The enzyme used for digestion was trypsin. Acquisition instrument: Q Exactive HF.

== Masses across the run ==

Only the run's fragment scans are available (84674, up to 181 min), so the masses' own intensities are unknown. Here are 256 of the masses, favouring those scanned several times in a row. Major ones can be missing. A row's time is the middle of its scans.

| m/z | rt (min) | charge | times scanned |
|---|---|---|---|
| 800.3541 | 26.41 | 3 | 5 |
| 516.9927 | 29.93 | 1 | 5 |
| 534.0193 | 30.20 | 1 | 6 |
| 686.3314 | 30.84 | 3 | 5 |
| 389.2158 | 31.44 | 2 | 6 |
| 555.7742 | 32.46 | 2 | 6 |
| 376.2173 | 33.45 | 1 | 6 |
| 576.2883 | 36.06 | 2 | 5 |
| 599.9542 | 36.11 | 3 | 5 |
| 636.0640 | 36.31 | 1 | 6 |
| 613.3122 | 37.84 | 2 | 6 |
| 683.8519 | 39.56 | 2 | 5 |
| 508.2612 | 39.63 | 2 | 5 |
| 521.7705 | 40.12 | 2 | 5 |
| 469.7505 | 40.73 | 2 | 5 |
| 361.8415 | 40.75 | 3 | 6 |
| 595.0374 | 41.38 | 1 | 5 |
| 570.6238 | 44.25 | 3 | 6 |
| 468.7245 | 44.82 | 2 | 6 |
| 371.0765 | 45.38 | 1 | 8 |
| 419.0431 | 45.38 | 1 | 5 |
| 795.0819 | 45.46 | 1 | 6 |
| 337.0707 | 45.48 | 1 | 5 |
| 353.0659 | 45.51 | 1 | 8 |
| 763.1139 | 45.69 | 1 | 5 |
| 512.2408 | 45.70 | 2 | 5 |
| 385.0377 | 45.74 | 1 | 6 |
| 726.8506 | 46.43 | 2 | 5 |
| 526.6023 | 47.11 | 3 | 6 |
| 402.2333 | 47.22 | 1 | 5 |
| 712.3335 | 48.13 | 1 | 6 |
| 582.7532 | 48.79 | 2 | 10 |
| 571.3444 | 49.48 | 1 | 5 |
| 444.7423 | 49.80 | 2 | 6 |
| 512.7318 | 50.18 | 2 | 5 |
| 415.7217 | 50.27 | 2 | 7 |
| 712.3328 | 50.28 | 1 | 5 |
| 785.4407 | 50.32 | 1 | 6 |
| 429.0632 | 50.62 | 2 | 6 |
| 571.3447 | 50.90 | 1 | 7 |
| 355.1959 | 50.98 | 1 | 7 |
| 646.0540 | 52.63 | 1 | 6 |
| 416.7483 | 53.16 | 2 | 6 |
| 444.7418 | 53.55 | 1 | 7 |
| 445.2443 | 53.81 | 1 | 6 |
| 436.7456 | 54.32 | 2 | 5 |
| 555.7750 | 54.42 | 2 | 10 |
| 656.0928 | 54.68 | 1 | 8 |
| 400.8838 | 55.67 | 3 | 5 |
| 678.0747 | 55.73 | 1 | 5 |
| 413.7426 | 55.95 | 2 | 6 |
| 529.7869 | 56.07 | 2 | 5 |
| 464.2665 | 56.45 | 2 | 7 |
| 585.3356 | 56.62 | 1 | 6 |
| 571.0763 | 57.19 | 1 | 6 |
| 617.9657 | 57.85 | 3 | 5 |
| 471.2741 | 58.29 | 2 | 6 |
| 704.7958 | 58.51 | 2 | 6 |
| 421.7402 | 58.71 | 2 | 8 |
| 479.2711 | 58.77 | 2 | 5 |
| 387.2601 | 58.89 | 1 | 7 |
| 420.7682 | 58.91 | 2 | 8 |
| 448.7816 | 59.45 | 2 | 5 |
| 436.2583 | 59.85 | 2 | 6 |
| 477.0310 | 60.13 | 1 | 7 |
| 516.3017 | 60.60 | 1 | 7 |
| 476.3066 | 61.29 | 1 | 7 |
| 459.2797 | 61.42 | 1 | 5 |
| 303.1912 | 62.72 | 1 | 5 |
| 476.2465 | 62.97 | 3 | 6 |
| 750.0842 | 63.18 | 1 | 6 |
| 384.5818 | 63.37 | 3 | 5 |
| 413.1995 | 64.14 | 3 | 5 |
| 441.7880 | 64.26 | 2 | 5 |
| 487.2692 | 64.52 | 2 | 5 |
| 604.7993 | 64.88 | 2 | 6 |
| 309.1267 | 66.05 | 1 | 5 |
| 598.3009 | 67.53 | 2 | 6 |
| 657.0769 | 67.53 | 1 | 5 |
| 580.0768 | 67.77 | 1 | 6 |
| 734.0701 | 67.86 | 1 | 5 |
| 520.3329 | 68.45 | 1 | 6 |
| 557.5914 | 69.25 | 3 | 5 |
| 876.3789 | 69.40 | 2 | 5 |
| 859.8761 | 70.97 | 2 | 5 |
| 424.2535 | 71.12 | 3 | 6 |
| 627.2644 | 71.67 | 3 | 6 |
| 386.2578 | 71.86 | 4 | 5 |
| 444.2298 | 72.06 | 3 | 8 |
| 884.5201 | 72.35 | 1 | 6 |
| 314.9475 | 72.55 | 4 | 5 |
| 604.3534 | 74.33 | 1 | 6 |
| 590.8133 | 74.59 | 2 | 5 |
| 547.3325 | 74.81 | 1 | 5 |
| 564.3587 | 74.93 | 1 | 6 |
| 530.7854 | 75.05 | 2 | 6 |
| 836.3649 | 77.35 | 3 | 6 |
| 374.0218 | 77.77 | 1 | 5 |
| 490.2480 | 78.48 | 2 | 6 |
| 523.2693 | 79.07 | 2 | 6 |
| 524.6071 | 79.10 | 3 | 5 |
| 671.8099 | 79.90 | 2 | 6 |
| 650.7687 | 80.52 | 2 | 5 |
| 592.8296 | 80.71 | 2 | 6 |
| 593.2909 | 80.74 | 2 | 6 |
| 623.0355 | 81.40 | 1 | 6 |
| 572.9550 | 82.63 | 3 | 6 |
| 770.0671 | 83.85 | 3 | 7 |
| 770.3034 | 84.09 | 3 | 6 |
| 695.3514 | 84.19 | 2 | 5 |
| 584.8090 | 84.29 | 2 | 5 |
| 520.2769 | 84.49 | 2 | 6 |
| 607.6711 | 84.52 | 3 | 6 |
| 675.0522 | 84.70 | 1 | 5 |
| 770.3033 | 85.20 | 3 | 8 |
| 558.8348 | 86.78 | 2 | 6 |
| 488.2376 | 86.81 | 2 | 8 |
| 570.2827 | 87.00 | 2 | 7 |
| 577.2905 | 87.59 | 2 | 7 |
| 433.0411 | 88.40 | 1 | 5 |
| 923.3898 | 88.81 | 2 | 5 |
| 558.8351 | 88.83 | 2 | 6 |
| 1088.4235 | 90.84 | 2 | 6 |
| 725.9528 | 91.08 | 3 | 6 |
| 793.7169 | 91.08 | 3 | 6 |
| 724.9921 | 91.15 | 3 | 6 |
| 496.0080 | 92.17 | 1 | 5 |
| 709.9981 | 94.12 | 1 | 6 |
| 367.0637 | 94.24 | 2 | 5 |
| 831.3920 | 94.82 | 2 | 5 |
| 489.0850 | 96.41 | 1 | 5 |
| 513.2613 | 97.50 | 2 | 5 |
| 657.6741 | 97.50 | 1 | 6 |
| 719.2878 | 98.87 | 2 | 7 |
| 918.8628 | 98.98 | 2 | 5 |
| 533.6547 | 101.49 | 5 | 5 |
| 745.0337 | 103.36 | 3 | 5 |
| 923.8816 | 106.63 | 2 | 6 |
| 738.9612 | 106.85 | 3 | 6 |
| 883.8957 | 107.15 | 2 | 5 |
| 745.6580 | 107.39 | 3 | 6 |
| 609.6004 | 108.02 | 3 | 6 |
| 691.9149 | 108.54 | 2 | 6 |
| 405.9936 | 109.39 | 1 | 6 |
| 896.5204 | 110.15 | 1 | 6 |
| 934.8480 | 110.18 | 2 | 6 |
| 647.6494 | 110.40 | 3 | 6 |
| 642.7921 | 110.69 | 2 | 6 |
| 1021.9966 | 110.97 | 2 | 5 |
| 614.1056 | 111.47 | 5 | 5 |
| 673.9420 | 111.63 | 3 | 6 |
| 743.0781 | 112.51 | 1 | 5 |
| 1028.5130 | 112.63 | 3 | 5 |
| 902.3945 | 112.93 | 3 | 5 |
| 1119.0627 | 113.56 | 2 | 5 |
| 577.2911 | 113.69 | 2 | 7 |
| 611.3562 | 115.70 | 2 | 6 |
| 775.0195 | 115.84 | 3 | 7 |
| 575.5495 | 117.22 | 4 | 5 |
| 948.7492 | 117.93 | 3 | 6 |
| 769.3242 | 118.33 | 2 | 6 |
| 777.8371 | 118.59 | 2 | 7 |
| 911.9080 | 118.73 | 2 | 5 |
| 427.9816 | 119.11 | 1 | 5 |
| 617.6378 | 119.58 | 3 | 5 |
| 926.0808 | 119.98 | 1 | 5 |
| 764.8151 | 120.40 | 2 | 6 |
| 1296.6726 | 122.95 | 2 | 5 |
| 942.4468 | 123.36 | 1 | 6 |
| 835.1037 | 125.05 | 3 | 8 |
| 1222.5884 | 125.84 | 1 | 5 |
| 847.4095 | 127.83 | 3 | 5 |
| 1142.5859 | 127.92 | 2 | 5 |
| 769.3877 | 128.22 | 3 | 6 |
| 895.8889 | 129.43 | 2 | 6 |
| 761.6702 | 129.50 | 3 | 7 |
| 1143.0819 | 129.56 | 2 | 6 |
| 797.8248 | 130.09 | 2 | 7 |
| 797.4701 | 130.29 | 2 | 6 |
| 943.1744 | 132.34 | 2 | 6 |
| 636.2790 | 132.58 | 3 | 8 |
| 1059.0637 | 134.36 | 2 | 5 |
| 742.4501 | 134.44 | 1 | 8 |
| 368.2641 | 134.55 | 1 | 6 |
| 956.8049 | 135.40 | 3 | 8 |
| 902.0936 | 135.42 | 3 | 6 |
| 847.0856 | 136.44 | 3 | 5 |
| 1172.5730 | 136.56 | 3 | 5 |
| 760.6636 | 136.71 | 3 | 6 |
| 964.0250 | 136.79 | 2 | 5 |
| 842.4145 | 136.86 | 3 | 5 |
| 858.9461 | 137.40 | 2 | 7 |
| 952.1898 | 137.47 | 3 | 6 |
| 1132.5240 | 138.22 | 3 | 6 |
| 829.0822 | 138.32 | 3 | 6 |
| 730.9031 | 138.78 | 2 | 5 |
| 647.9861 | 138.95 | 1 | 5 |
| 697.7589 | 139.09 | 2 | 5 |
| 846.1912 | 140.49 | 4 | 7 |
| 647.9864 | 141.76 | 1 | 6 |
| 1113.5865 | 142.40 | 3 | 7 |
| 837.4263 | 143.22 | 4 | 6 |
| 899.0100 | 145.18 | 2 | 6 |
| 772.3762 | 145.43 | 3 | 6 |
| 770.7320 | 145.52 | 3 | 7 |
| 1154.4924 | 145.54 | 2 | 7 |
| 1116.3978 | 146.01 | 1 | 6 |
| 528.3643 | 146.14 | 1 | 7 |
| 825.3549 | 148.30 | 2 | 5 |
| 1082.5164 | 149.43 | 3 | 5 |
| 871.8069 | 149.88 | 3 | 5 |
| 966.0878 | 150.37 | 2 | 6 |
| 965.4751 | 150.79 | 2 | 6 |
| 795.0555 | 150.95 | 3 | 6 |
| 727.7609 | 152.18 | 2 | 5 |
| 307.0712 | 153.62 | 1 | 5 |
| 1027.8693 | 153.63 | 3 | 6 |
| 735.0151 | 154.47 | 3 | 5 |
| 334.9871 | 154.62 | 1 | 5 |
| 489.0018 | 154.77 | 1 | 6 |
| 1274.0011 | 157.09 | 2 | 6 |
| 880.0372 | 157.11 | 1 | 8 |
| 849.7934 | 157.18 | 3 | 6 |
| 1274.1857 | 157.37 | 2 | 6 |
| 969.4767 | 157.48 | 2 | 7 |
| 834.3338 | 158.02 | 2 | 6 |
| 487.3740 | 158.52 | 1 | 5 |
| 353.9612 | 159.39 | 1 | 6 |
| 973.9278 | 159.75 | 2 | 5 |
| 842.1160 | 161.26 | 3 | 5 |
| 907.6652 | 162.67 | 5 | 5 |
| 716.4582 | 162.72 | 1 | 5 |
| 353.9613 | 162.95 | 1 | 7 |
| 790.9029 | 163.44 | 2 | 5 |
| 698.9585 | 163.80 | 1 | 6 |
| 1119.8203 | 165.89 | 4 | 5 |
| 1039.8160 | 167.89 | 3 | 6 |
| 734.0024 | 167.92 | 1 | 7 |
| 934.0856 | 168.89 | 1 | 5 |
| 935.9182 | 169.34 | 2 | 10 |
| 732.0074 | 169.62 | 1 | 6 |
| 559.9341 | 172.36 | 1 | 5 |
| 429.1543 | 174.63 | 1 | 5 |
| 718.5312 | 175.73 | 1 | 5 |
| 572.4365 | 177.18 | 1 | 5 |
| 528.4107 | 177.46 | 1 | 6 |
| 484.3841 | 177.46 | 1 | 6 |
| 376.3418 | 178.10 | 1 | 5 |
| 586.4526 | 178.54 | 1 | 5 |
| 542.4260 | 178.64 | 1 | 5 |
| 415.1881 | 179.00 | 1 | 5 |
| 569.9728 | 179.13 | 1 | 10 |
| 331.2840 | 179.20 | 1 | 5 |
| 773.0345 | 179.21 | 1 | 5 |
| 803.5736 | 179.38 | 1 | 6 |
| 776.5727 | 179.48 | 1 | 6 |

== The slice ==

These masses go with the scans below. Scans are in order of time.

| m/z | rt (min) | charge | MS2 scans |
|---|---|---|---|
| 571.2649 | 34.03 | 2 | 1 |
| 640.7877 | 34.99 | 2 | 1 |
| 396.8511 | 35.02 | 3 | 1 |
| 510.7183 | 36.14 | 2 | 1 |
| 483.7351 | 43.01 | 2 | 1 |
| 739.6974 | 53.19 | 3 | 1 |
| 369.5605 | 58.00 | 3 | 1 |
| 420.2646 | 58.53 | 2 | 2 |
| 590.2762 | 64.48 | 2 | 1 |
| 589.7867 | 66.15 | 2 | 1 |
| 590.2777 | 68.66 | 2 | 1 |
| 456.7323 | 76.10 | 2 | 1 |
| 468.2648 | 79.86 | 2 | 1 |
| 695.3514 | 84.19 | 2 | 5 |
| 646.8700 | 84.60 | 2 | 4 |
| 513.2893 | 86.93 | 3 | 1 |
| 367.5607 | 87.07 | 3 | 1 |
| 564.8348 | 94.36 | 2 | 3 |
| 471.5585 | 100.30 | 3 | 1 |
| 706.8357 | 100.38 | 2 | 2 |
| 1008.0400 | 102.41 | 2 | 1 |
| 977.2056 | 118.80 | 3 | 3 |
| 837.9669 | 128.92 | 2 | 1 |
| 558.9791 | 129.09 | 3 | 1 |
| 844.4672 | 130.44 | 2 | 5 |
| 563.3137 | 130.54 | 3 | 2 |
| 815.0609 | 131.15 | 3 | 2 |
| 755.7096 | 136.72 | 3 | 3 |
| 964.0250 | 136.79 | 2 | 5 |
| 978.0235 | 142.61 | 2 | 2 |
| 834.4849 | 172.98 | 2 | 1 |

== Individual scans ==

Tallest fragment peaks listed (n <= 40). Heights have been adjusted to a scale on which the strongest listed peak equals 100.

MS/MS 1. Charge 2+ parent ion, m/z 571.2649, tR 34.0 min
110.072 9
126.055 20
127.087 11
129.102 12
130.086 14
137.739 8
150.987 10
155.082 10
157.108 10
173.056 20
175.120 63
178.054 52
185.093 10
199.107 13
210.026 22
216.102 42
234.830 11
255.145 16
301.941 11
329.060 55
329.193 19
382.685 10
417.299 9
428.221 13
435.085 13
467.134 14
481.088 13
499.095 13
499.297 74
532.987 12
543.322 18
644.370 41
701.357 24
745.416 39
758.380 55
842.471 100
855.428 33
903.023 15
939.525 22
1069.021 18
Putative peptide: DGNPGSDGLPGR, 99%
Interpreted peaks: y1 +R at 175.120, y3 +PG at 329.193, y5 +GL at 499.297, y7 +SD at 701.357, y8 +G at 758.380, y9 +P at 855.428, y9(2+) at 428.221, b2 +DG at 173.056, y1-H2O at 157.108

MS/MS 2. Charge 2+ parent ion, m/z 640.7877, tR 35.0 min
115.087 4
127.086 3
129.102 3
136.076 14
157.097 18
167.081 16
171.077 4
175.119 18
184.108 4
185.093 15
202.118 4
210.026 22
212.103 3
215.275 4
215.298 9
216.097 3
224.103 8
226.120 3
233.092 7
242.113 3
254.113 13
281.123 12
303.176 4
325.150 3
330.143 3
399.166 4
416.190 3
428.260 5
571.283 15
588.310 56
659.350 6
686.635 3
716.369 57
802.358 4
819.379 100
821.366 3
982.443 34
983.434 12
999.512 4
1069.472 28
Putative peptide: GGPSYCGAPTSQR, 90%
Interpreted peaks: y1 +R at 175.119, y2 +Q at 303.176, y5 +PTS at 588.310, y6 +A at 659.350, y7 +G at 716.369, y8 +C at 819.379, y9 +Y at 982.443, y10 +S at 1069.472, b3 +GGP at 212.103, y5-NH3 at 571.283, y8-NH3 at 802.358, b4-H2O at 281.123, a3 at 184.108, PS-CO internal at 157.097, PS-H2O internal at 167.081, PS internal at 185.093, SQ internal at 216.097, GPS-H2O internal at 224.103, GAP internal at 226.120, GPS internal at 242.113, Y immonium at 136.076

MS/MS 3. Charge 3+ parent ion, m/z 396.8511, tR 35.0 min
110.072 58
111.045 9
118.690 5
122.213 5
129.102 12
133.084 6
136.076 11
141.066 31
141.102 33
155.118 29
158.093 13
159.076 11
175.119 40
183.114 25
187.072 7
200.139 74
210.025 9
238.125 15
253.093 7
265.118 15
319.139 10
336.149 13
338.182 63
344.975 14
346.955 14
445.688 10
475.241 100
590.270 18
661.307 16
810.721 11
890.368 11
Putative peptide: NIADNADHYR, 99%
Interpreted peaks: y1 +R at 175.119, y2 +Y at 338.182, y3 +H at 475.241, y3(2+) at 238.125, y4 +D at 590.270, y5 +A at 661.307, y7 +DN at 890.368, y7(2+) at 445.688, y1-NH3 at 158.093, a2 at 200.139, AD-CO internal at 159.076, AD internal at 187.072, DH internal at 253.093, H immonium at 110.072, Y immonium at 136.076

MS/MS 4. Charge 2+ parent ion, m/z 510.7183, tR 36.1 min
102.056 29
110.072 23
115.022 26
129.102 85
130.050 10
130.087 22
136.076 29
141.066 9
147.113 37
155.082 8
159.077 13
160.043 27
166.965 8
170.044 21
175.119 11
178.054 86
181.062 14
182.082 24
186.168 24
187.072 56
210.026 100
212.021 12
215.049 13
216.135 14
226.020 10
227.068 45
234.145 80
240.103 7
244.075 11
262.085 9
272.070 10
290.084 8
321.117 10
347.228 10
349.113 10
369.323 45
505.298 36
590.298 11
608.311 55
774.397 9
Putative peptide: [-17.0265]-QDGECGTLSK, 90%
Interpreted peaks: y1 +K at 147.113, y2 +S at 234.145, y3 +L at 347.228, y5 +GT at 505.298, y6 +C at 608.311, b2 +[-17.0265]-QD at 227.068, y1-H2O at 129.102, y1-NH3 at 130.087, y2-H2O at 216.135, y6-H2O at 590.298, CGT-H2O internal at 244.075, CGT internal at 262.085, GEC-H2O internal at 272.070, GEC internal at 290.084, E immonium at 102.056

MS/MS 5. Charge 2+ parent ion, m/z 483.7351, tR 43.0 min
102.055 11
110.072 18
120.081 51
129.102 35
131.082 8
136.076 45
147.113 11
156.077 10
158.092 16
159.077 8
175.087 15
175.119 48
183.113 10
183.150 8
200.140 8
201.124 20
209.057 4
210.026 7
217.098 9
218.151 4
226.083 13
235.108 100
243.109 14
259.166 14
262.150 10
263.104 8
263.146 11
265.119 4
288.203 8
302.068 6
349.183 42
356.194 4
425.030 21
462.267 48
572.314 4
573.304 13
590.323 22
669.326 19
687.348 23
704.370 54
Putative peptide: DFNQLSSR, 99%
Interpreted peaks: y1 +R at 175.119, y2 +S at 262.150, y3 +S at 349.183, y4 +L at 462.267, y5 +Q at 590.323, y6 +N at 704.370, b2 +DF at 263.104, y1-NH3 at 158.092, y5-H2O at 572.314, y5-NH3 at 573.304, y6-NH3 at 687.348, a2 at 235.108, LS-H2O internal at 183.113, LS internal at 201.124, NQ internal at 243.109, NQL internal at 356.194, F immonium at 120.081

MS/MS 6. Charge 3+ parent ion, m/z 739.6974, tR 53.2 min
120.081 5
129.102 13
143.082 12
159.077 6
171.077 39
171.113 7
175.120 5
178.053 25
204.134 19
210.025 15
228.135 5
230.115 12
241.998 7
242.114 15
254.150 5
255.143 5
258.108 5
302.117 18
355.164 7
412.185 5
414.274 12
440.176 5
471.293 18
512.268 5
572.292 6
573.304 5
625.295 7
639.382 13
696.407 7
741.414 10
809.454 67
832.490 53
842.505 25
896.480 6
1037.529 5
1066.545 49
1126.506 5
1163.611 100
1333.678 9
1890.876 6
Putative peptide: GETGAVGAP[+15.9949]GAP[+15.9949]GPP[+15.9949]GSP[+15.9949]GPAGPIGK, 35%; or other, 65%
Interpreted peaks: y2 +GK at 204.134, y4 +PI at 414.274, y5 +G at 471.293, y7 +PA at 639.382, y8 +G at 696.407, y9 +P[+15.9949] at 809.454, y10 +S at 896.480, y12 +P[+15.9949]G at 1066.545, y13 +P at 1163.611, y15 +P[+15.9949]G at 1333.678, y1-H2O at 129.102, y13-H2O(2+) at 573.304, b8-H2O at 625.295, a2 at 159.077, P[+15.9949]G-CO internal at 143.082, P[+15.9949]G internal at 171.077, AV internal at 171.113, GAV internal at 228.135, TGA internal at 230.115, GAP[+15.9949] internal at 242.114, P[+15.9949]GS internal at 258.108, P[+15.9949]GAP[+15.9949] internal at 355.164, P[+15.9949]GAP[+15.9949]G internal at 412.185

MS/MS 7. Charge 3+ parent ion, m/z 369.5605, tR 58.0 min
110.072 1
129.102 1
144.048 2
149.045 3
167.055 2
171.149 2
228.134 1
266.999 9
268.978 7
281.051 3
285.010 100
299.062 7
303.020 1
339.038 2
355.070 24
Putative peptide: AALPIGSRPPK, 60%; or other, 40%
Interpreted peaks: y1-H2O at 129.102

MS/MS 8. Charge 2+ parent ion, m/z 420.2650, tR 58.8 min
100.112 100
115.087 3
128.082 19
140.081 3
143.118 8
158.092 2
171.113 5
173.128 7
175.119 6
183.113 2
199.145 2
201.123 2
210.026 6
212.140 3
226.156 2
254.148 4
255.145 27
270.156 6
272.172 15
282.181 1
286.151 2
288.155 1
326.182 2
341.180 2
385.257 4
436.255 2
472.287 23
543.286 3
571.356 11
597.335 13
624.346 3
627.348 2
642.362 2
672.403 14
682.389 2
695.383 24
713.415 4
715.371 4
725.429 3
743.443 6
Putative peptide: LKDPLPR via the M+1 peak, 85%; or other, 15%
Interpreted peaks: y1 +R at 175.119, y2 +P at 272.172, y3 +L at 385.257, y5 +DP at 597.335, y6 +K at 725.429, y1-NH3 at 158.092, y2-NH3 at 255.145, b4-H2O at 436.255, KDP internal at 341.180

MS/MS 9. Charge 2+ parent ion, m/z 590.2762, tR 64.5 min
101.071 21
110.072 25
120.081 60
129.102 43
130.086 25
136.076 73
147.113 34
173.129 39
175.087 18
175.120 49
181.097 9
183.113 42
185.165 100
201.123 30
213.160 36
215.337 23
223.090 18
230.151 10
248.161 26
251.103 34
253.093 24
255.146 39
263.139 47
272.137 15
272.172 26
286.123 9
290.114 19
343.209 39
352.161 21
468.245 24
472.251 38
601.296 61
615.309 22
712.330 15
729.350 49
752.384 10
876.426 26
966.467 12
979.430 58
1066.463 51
Putative peptide: LSCFQEEAPR, 90%
Interpreted peaks: y1 +R at 175.120, y2 +P at 272.172, y3 +A at 343.209, y4 +E at 472.251, y5 +E at 601.296, y6 +Q at 729.350, y7 +F at 876.426, y8 +C at 979.430, y9 +S at 1066.463, b2 +LS at 201.123, y2-NH3 at 255.146, y6-NH3 at 712.330, b2-H2O at 183.113, b3-H2O at 286.123, a2 at 173.129, Q immonium at 101.071, F immonium at 120.081

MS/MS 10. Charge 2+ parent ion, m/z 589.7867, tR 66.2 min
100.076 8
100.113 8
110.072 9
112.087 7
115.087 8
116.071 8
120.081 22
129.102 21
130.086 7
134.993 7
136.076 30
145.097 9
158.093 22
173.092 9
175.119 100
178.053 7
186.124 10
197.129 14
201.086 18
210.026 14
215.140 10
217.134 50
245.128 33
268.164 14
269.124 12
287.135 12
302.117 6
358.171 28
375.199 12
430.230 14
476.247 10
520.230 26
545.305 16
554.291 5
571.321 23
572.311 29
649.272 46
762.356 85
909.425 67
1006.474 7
Putative peptide: ATPFIECNGAR, 90%
Interpreted peaks: y1 +R at 175.119, y5 at 520.230, y6 +E at 649.272, y8 +FI at 909.425, y9 +P at 1006.474, b2 +AT at 173.092, b7 at 762.356, y1-NH3 at 158.093, a2 at 145.097, PF-CO internal at 217.134, PF internal at 245.128, R-NH3 immonium at 112.087, F immonium at 120.081

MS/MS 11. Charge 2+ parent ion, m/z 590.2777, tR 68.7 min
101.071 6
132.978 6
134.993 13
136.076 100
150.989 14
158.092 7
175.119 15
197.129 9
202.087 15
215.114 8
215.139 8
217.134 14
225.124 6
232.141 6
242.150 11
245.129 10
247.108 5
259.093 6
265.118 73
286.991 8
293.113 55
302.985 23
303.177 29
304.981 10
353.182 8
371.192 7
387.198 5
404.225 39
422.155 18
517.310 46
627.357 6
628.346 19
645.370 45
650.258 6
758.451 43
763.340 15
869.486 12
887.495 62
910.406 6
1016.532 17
Relative to scan 10, this peptide measures about 0.98 Da heavier. The peaks in common include that scan's y1. Shifted by that mass: that scan's y6 to 650.258, y8 to 910.406.
Putative peptide: ATPFIECN[+0.9840]GAR, 80%; or other, 20%
Interpreted peaks: y1 +R at 175.119, y3 +GA at 303.177, y6 +ECN[+0.9840] at 650.258, y7 +I at 763.340, y8 +F at 910.406, y1-NH3 at 158.092, a3 at 242.150

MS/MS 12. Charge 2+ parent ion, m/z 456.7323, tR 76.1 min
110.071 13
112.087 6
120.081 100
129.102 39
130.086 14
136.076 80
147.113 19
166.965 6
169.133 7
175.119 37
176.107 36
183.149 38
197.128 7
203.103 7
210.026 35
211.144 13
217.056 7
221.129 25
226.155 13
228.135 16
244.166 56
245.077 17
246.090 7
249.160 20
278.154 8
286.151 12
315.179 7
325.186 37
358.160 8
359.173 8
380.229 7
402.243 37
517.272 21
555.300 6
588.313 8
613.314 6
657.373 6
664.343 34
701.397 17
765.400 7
Putative peptide: FTFDVQR, 98%
Interpreted peaks: y1 +R at 175.119, y3 +VQ at 402.243, y4 +D at 517.272, y5 +F at 664.343, y6 +T at 765.400, y2-NH3 at 286.151, a2 at 221.129, R-NH3 immonium at 112.087, F immonium at 120.081

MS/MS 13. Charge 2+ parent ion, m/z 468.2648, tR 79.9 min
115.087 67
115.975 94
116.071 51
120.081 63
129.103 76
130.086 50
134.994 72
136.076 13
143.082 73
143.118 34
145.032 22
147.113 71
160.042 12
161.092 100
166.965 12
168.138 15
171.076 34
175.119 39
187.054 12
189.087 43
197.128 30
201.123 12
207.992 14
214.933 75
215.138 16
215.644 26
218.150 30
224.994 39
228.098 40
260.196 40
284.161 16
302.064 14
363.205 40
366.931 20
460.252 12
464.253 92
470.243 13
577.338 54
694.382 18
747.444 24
Putative peptide: TSGLITCLK, 90%
Interpreted peaks: y1 +K at 147.113, y2 +L at 260.196, y3 +C at 363.205, y4 +T at 464.253, y5 +I at 577.338, y7 +GL at 747.444, b2 +TS at 189.087, y1-H2O at 129.103, y1-NH3 at 130.086, b2-H2O at 171.076, b3-H2O at 228.098, a2 at 161.092

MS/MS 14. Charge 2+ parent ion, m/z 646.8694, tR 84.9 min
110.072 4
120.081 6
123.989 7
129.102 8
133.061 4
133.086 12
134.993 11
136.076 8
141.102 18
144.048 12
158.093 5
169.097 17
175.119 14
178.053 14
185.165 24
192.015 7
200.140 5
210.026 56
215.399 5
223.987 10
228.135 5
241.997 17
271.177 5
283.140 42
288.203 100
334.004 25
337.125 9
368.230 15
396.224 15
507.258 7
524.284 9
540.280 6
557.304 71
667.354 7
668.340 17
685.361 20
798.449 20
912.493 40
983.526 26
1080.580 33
Putative peptide: VLPANLQPGDLR, 99%
Interpreted peaks: y1 +R at 175.119, y2 +L at 288.203, y5 +PGD at 557.304, y6 +Q at 685.361, y7 +L at 798.449, y8 +N at 912.493, y9 +A at 983.526, y10 +P at 1080.580, y1-NH3 at 158.093, y2-NH3 at 271.177, y5-NH3 at 540.280, y6-H2O at 667.354, y6-NH3 at 668.340, a2 at 185.165, PA-CO internal at 141.102, PA internal at 169.097, NL-CO internal at 200.140, NL internal at 228.135, PAN internal at 283.140, LPAN internal at 396.224, PANLQ internal at 524.284

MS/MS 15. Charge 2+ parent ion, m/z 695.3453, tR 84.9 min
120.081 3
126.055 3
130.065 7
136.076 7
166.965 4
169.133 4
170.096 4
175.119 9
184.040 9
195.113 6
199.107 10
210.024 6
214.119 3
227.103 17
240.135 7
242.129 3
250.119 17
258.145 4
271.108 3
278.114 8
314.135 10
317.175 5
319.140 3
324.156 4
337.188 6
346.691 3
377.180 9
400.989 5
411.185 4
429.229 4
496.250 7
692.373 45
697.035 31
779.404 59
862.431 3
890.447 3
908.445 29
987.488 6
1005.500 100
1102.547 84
Putative peptide: WTPPESPVTGYR, 99%
Interpreted peaks: y1 +R at 175.119, y4 +TGY at 496.250, y6 +PV at 692.373, y6(2+) at 346.691, y7 +S at 779.404, y8 +E at 908.445, y9 +P at 1005.500, y10 +P at 1102.547, y9-H2O at 987.488, PP internal at 195.113, TP internal at 199.107, PE internal at 227.103, VTG-H2O internal at 240.135, VTG internal at 258.145, PES internal at 314.135, PPE internal at 324.156, PPES internal at 411.185, Y immonium at 136.076

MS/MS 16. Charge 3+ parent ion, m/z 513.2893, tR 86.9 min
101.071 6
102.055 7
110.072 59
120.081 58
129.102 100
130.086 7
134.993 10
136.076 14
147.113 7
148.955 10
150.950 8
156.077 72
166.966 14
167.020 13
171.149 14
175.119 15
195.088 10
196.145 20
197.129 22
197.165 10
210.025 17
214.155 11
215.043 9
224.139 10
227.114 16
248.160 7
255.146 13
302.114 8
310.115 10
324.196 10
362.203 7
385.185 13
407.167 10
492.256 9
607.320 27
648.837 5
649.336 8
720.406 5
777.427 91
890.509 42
Putative peptide: KLPN[+0.9840]GHLGISFTPR, 85%; or other, 15%
Interpreted peaks: y1 +R at 175.119, y5 at 607.320, y6 +I at 720.406, y7 +G at 777.427, y8 +L at 890.509, y12(2+) at 648.837, y2-NH3 at 255.146, N[+0.9840]GH internal at 310.115, PN[+0.9840]GH internal at 407.167, H immonium at 110.072, F immonium at 120.081

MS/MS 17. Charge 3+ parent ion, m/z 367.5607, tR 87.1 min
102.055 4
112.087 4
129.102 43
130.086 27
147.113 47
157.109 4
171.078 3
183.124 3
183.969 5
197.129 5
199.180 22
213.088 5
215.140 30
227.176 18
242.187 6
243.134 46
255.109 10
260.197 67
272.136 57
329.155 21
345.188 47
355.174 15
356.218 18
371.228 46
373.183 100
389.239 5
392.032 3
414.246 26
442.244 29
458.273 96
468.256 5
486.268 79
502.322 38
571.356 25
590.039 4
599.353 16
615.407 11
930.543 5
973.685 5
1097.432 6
Putative peptide: RDTLLLELK, 99%
Interpreted peaks: y1 +K at 147.113, y2 +L at 260.197, y3 +E at 389.239, y4 +L at 502.322, y5 +L at 615.407, b2 +RD at 272.136, b3 +T at 373.183, b4 +L at 486.268, b5 +L at 599.353, y1-H2O at 129.102, y1-NH3 at 130.086, y2-H2O at 242.187, y3-H2O at 371.228, b2-NH3 at 255.109, b3-H2O at 355.174, b4-H2O at 468.256, a3 at 345.188, a4 at 458.273, a5 at 571.356, TL-H2O internal at 197.129, LL-CO internal at 199.180, TL internal at 215.140, LL internal at 227.176, LE internal at 243.134, LLE internal at 356.218, E immonium at 102.055, R-NH3 immonium at 112.087

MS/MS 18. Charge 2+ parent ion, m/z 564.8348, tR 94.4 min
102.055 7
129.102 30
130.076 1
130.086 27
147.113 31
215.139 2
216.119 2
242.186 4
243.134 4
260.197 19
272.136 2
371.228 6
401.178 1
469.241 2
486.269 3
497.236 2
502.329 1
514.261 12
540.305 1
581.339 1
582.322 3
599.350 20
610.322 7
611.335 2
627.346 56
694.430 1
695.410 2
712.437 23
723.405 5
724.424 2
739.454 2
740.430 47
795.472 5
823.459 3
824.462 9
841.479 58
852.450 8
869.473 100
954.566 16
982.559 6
Relative to scan 17, the neutral mass is about 27.99 Da heavier. Shared peaks include scan 17's b2, y1, y2 and y4. Moved by the same mass: that scan's b3 to 401.178, b4 to 514.261, b5 to 627.346.
Putative peptide: RDT[+27.9949]LLLELK, 85%; or other, 15%
Interpreted peaks: y1 +K at 147.113, y2 +L at 260.197, y4 +LE at 502.329, b2 +RD at 272.136, b3 +T[+27.9949] at 401.178, b4 +L at 514.261, b5 +L at 627.346, b6 +L at 740.430, b7 +E at 869.473, b8 +L at 982.559, y1-H2O at 129.102, y1-NH3 at 130.086, y2-H2O at 242.186, y3-H2O at 371.228, b4-NH3 at 497.236, b5-NH3 at 610.322, b6-NH3 at 723.405, b7-NH3 at 852.450, a4 at 486.269, a5 at 599.350, a6 at 712.437, a7 at 841.479, a8 at 954.566, T[+27.9949]L-CO internal at 215.139, T[+27.9949]L internal at 243.134, E immonium at 102.055

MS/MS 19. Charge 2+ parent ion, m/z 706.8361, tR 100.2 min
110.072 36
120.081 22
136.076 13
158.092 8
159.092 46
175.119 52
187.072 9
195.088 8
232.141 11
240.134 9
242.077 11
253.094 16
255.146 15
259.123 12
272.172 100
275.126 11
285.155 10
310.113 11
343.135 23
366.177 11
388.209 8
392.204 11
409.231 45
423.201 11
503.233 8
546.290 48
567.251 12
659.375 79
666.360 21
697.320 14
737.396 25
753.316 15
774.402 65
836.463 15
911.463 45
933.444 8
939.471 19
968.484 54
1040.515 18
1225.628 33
Putative peptide: GEWTCVAYSQLR, 90%
Interpreted peaks: y1 +R at 175.119, y5 at 666.360, y6 +A at 737.396, y7 +V at 836.463, y8 +C at 939.471, y9 +T at 1040.515, b2 +GE at 187.072, y1-NH3 at 158.092, Y immonium at 136.076, W immonium at 159.092

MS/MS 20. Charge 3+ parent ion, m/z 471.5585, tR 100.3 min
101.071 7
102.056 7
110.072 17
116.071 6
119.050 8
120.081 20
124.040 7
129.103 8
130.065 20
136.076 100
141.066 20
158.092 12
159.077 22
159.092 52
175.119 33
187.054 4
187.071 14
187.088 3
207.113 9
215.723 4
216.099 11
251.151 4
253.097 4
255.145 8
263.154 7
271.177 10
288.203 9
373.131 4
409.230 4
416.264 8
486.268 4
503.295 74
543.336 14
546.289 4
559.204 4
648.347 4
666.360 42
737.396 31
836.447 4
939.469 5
The same neutral mass as scan 19, at another charge and at about the same time. Shared peaks include scan 19's b2, y1, y5, y6 and y8.
Putative peptide: GEWTCVAYSQLR, 90%
Interpreted peaks: y1 +R at 175.119, y2 +L at 288.203, y3 +Q at 416.264, y4 +S at 503.295, y5 +Y at 666.360, y6 +A at 737.396, y8 +CV at 939.469, b2 +GE at 187.071, y1-NH3 at 158.092, y2-NH3 at 271.177, y4-NH3 at 486.268, y5-H2O at 648.347, a2 at 159.077, SQ internal at 216.099, Q immonium at 101.071, E immonium at 102.056, Y immonium at 136.076, W immonium at 159.092

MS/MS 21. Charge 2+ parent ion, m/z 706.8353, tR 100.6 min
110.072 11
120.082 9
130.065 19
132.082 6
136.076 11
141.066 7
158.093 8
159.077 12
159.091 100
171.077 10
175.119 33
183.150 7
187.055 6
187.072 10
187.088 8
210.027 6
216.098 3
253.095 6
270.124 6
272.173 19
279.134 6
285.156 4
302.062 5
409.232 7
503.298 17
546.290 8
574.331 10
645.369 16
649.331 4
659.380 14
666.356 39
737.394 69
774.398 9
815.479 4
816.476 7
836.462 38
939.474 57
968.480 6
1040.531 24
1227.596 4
The same precursor as scan 19 and at about the same time. Shared peaks include that scan's b2, y1, y5, y6, y7, y8 and y9.
Putative peptide: GEWTCVAYSQLR, 90%
Interpreted peaks: y1 +R at 175.119, y4 +SQL at 503.298, y5 +Y at 666.356, y6 +A at 737.394, y7 +V at 836.462, y8 +C at 939.474, y9 +T at 1040.531, b2 +GE at 187.072, y1-NH3 at 158.093, y5-NH3 at 649.331, a2 at 159.077, SQ internal at 216.098, Y immonium at 136.076, W immonium at 159.091

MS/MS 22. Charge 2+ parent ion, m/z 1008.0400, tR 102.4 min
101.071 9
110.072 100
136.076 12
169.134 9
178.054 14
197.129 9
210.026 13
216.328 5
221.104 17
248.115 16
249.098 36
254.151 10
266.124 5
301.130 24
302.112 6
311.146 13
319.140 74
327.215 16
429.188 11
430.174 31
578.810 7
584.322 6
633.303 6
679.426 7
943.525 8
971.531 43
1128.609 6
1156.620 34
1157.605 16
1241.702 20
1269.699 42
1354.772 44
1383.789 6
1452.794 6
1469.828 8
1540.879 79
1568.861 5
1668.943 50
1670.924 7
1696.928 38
Putative peptide: GLRPGVVYEGQLISVQHY, 99%
Interpreted peaks: y2 +HY at 319.140, y5 +SVQ at 633.303, b3 +GLR at 327.215, b7 at 679.426, b9 +YE at 971.531, b11 +GQ at 1156.620, b11(2+) at 578.810, b12 +L at 1269.699, b14 +IS at 1469.828, b16 +VQ at 1696.928, y2-H2O at 301.130, y3-H2O at 429.188, y3-NH3 at 430.174, b14-NH3 at 1452.794, a12 at 1241.702, a16 at 1668.943, PGV internal at 254.151, QH internal at 266.124, Q immonium at 101.071, H immonium at 110.072, Y immonium at 136.076

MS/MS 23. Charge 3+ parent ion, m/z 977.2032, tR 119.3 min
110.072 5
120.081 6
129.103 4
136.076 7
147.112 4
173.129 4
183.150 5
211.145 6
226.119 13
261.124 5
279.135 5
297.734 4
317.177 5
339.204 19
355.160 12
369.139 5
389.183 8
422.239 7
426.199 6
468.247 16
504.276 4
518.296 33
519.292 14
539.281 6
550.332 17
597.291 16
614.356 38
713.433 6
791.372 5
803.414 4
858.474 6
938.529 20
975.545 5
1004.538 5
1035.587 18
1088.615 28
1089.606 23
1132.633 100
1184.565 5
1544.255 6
Putative peptide: KGGPPLPQEAIPLQEELPPPQVPIEQK, 90%
Interpreted peaks: y1 +K at 147.112, y5 at 614.356, y6 +V at 713.433, y8 +PQ at 938.529, y9 +P at 1035.587, y9(2+) at 518.296, y10 +P at 1132.633, b6 at 550.332, b10 at 975.545, b11 +I at 1088.615, y1-H2O at 129.103, b3-NH3 at 226.119, PL-CO internal at 183.150, PL internal at 211.145, LPQ internal at 339.204, PQE internal at 355.160, PPQV internal at 422.239, PQEA internal at 426.199, LPQE internal at 468.247, PPPQV internal at 519.292, PQEAI internal at 539.281, PLQEE internal at 597.291

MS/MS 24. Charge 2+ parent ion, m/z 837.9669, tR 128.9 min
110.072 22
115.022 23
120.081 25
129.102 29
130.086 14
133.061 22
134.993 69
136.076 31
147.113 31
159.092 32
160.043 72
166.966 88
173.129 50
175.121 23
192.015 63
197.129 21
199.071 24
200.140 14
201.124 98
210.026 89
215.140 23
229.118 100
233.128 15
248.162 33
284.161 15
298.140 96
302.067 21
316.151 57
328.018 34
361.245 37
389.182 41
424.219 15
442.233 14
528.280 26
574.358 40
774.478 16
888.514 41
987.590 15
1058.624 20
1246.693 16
Putative peptide: VESLTSAVNSLNVLTK, 99%
Interpreted peaks: y1 +K at 147.113, y2 +T at 248.162, y3 +L at 361.245, y5 +NV at 574.358, y7 +SL at 774.478, y8 +N at 888.514, y9 +V at 987.590, y10 +A at 1058.624, y12 +TS at 1246.693, b2 +VE at 229.118, b3 +S at 316.151, y1-H2O at 129.102, y1-NH3 at 130.086, b3-H2O at 298.140, a2 at 201.124, LT-H2O internal at 197.129, LT internal at 215.140

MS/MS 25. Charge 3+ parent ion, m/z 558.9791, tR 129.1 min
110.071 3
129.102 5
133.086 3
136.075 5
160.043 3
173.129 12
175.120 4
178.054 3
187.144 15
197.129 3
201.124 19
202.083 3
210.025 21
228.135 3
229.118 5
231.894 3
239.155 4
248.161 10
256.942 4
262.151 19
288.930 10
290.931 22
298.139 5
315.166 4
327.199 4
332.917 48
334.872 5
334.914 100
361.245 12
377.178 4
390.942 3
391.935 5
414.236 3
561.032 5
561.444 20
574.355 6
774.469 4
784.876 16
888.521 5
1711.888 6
The same neutral mass as scan 24, in a different charge state and at about the same time. Recurring here: that scan's b2, y2, y3, y5, y7 and y8.
Putative peptide: VESLTSAVNSLNVLTK, 90%
Interpreted peaks: y2 +TK at 248.161, y3 +L at 361.245, y5 +NV at 574.355, y7 +SL at 774.469, y8 +N at 888.521, b2 +VE at 229.118, y1-H2O at 129.102, b3-H2O at 298.139, a2 at 201.124

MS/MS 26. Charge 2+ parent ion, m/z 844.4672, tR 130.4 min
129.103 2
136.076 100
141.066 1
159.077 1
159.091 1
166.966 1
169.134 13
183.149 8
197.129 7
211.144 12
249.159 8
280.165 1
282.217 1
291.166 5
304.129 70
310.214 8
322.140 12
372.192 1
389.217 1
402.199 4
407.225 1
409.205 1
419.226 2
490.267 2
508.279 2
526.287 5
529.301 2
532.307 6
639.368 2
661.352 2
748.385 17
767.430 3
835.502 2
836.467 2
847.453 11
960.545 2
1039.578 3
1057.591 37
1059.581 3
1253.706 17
Putative peptide: GTYIPVPLVSELQSGK, 99%
Interpreted peaks: y3 +SGK at 291.166, y4 +Q at 419.226, y5 +L at 532.307, y6 +E at 661.352, y7 +S at 748.385, y8 +V at 847.453, y9 +L at 960.545, y10 +P at 1057.591, y10(2+) at 529.301, y12 +PV at 1253.706, b2 +GT at 159.077, b3 +Y at 322.140, y1-H2O at 129.103, y4-NH3 at 402.199, y10-H2O at 1039.578, b2-H2O at 141.066, b3-H2O at 304.129, PV-CO internal at 169.134, IP-CO internal at 183.149, PV internal at 197.129, IP internal at 211.144, IPV internal at 310.214, PLVSE internal at 526.287, PLVSEL internal at 639.368, Y immonium at 136.076

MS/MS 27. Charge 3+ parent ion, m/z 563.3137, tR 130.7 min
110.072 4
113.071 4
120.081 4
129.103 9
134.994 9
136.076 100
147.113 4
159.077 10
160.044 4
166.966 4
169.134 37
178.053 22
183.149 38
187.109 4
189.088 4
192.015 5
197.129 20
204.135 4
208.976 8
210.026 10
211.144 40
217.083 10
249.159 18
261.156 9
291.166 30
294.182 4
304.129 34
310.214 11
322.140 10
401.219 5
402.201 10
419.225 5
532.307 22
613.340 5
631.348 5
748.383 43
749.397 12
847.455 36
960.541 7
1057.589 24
The same neutral mass as scan 26, in a different charge state and at about the same time. Recurring here: scan 26's b3, y3, y4, y5, y7, y8, y9 and y10.
Putative peptide: GTYIPVPLVSELQSGK, 99%
Interpreted peaks: y1 +K at 147.113, y2 +G at 204.135, y3 +S at 291.166, y4 +Q at 419.225, y5 +L at 532.307, y7 +SE at 748.383, y8 +V at 847.455, y9 +L at 960.541, y10 +P at 1057.589, b2 +GT at 159.077, b3 +Y at 322.140, b6 +IPV at 631.348, y1-H2O at 129.103, y2-NH3 at 187.109, y4-H2O at 401.219, y4-NH3 at 402.201, b3-H2O at 304.129, b6-H2O at 613.340, PV-CO internal at 169.134, IP-CO internal at 183.149, SE-CO internal at 189.088, PV internal at 197.129, IP internal at 211.144, SE internal at 217.083, PVP internal at 294.182, IPV internal at 310.214, Y immonium at 136.076

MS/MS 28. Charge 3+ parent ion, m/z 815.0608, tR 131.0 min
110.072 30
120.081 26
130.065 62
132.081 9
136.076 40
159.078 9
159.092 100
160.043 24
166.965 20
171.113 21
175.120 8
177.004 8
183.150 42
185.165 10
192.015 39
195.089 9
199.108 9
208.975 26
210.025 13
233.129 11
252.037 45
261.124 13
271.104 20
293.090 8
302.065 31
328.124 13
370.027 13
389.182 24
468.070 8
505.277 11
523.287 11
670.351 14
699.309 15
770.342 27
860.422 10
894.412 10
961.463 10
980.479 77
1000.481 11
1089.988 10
Putative peptide: TPPAGVFYQGWSATPIANGSLGHD, 90%
Interpreted peaks: y2 +HD at 271.104, y3 +G at 328.124, y7 at 699.309, y8 +A at 770.342, y10 +PI at 980.479, b2 +TP at 199.108, b6 at 523.287, b7 +F at 670.351, b6-H2O at 505.277, b10-H2O at 1000.481, a2 at 171.113, SA internal at 159.078, GH internal at 195.089, H immonium at 110.072, F immonium at 120.081, Y immonium at 136.076, W immonium at 159.092

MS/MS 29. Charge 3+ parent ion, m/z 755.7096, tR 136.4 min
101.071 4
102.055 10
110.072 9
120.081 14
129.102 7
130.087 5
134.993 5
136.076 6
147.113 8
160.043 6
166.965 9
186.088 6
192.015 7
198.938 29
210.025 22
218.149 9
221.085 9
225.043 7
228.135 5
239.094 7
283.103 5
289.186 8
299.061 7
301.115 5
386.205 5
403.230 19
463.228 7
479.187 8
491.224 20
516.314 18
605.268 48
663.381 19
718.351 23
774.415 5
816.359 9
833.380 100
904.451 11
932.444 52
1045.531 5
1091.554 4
Putative peptide: unassigned

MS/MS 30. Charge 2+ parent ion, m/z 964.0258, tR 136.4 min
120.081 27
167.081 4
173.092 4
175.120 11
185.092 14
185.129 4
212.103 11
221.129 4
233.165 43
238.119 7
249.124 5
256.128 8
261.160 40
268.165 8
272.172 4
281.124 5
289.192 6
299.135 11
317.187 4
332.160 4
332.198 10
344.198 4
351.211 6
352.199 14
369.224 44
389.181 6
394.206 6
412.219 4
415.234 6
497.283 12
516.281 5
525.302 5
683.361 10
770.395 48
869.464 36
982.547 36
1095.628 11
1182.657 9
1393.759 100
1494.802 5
Putative peptide: FLATTPNSLLVSWQPPR, 99%
Interpreted peaks: y1 +R at 175.120, y2 +P at 272.172, y3 +P at 369.224, y4 +Q at 497.283, y5 +W at 683.361, y6 +S at 770.395, y7 +V at 869.464, y8 +L at 982.547, y9 +L at 1095.628, y10 +S at 1182.657, y12 +PN at 1393.759, y13 +T at 1494.802, b2 +FL at 261.160, b3 +A at 332.198, y3-H2O at 351.211, y3-NH3 at 352.199, b4-H2O at 415.234, b5-H2O at 516.281, a2 at 233.165, AT internal at 173.092, LA internal at 185.129, PN internal at 212.103, PNS-H2O internal at 281.124, PNS internal at 299.135, PNSL internal at 412.219, PNSLL internal at 525.302, F immonium at 120.081

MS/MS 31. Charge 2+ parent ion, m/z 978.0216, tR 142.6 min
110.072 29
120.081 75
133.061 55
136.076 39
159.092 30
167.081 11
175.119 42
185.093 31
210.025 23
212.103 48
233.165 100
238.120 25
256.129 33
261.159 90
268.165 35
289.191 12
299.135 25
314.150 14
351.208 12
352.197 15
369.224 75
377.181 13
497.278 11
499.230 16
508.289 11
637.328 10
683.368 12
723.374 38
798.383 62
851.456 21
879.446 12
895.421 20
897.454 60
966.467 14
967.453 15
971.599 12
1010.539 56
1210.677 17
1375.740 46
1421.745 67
Relative to scan 30, the neutral mass is about 27.99 Da heavier. The peaks in common include that scan's b2, y1, y3, y4 and y5. Moved by the same mass: that scan's y6 to 798.383, y7 to 897.454, y8 to 1010.539, y12 to 1421.745.
Putative peptide: FLATTPNSLLVS[+27.9949]WQPPR, 90%
Interpreted peaks: y1 +R at 175.119, y3 +PP at 369.224, y4 +Q at 497.278, y5 +W at 683.368, y6 +S[+27.9949] at 798.383, y7 +V at 897.454, y8 +L at 1010.539, y10 +SL at 1210.677, y12 +PN at 1421.745, b2 +FL at 261.159, y3-NH3 at 352.197, y7-H2O at 879.446, a2 at 233.165, PN internal at 212.103, PNS internal at 299.135, F immonium at 120.081, W immonium at 159.092

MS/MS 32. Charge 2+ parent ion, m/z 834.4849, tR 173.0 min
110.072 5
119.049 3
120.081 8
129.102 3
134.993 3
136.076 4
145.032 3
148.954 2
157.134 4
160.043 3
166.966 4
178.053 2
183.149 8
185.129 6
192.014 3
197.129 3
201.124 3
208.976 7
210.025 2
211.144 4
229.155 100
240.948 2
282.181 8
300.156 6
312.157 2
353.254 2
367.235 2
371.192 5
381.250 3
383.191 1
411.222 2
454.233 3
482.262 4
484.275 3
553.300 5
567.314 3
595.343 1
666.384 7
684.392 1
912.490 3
Putative peptide: ALADLTVLDFPIAVPL, 90%
Interpreted peaks: y2 +PL at 229.155, b2 +AL at 185.129, b4 +AD at 371.192, b5 +L at 484.275, b7 +TV at 684.392, b9 +LD at 912.490, y2-H2O at 211.144, y4-H2O at 381.250, b6-H2O at 567.314, b7-H2O at 666.384, a2 at 157.134, VP internal at 197.129, TV internal at 201.124, PIA internal at 282.181, LAD internal at 300.156, F immonium at 120.081

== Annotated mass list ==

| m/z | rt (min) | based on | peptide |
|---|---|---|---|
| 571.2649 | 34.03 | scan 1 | DGNPGSDGLPGR |
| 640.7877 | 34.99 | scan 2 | GGPSYCGAPTSQR |
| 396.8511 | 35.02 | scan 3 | NIADNADHYR |
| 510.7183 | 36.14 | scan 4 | [-17.0265]-QDGECGTLSK |
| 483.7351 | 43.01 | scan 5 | DFNQLSSR |
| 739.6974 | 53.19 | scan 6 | GETGAVGAP[+15.9949]GAP[+15.9949]GPP[+15.9949]GSP[+15.9949]GPAGPIGK (only a guess) |
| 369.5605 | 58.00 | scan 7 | AALPIGSRPPK (uncertain) |
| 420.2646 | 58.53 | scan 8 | LKDPLPR via the M+1 peak |
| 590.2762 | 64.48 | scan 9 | LSCFQEEAPR |
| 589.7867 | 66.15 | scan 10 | ATPFIECNGAR |
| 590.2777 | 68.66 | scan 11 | ATPFIECN[+0.9840]GAR (uncertain) |
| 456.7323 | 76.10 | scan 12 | FTFDVQR |
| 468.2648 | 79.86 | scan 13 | TSGLITCLK |
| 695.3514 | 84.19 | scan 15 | WTPPESPVTGYR |
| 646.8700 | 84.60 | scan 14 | VLPANLQPGDLR |
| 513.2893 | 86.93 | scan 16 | KLPN[+0.9840]GHLGISFTPR |
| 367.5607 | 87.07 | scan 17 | RDTLLLELK |
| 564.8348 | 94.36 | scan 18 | RDT[+27.9949]LLLELK |
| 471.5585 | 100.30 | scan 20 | GEWTCVAYSQLR |
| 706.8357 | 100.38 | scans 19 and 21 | GEWTCVAYSQLR |
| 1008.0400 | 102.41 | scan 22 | GLRPGVVYEGQLISVQHY |
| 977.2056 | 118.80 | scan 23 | KGGPPLPQEAIPLQEELPPPQVPIEQK |
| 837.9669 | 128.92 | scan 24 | VESLTSAVNSLNVLTK |
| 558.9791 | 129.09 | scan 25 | VESLTSAVNSLNVLTK |
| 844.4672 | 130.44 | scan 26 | GTYIPVPLVSELQSGK |
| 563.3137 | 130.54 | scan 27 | GTYIPVPLVSELQSGK |
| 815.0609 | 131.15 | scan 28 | TPPAGVFYQGWSATPIANGSLGHD |
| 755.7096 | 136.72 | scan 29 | no label |
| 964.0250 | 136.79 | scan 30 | FLATTPNSLLVSWQPPR |
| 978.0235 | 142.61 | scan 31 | FLATTPNSLLVS[+27.9949]WQPPR |
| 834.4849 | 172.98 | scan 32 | ALADLTVLDFPIAVPL |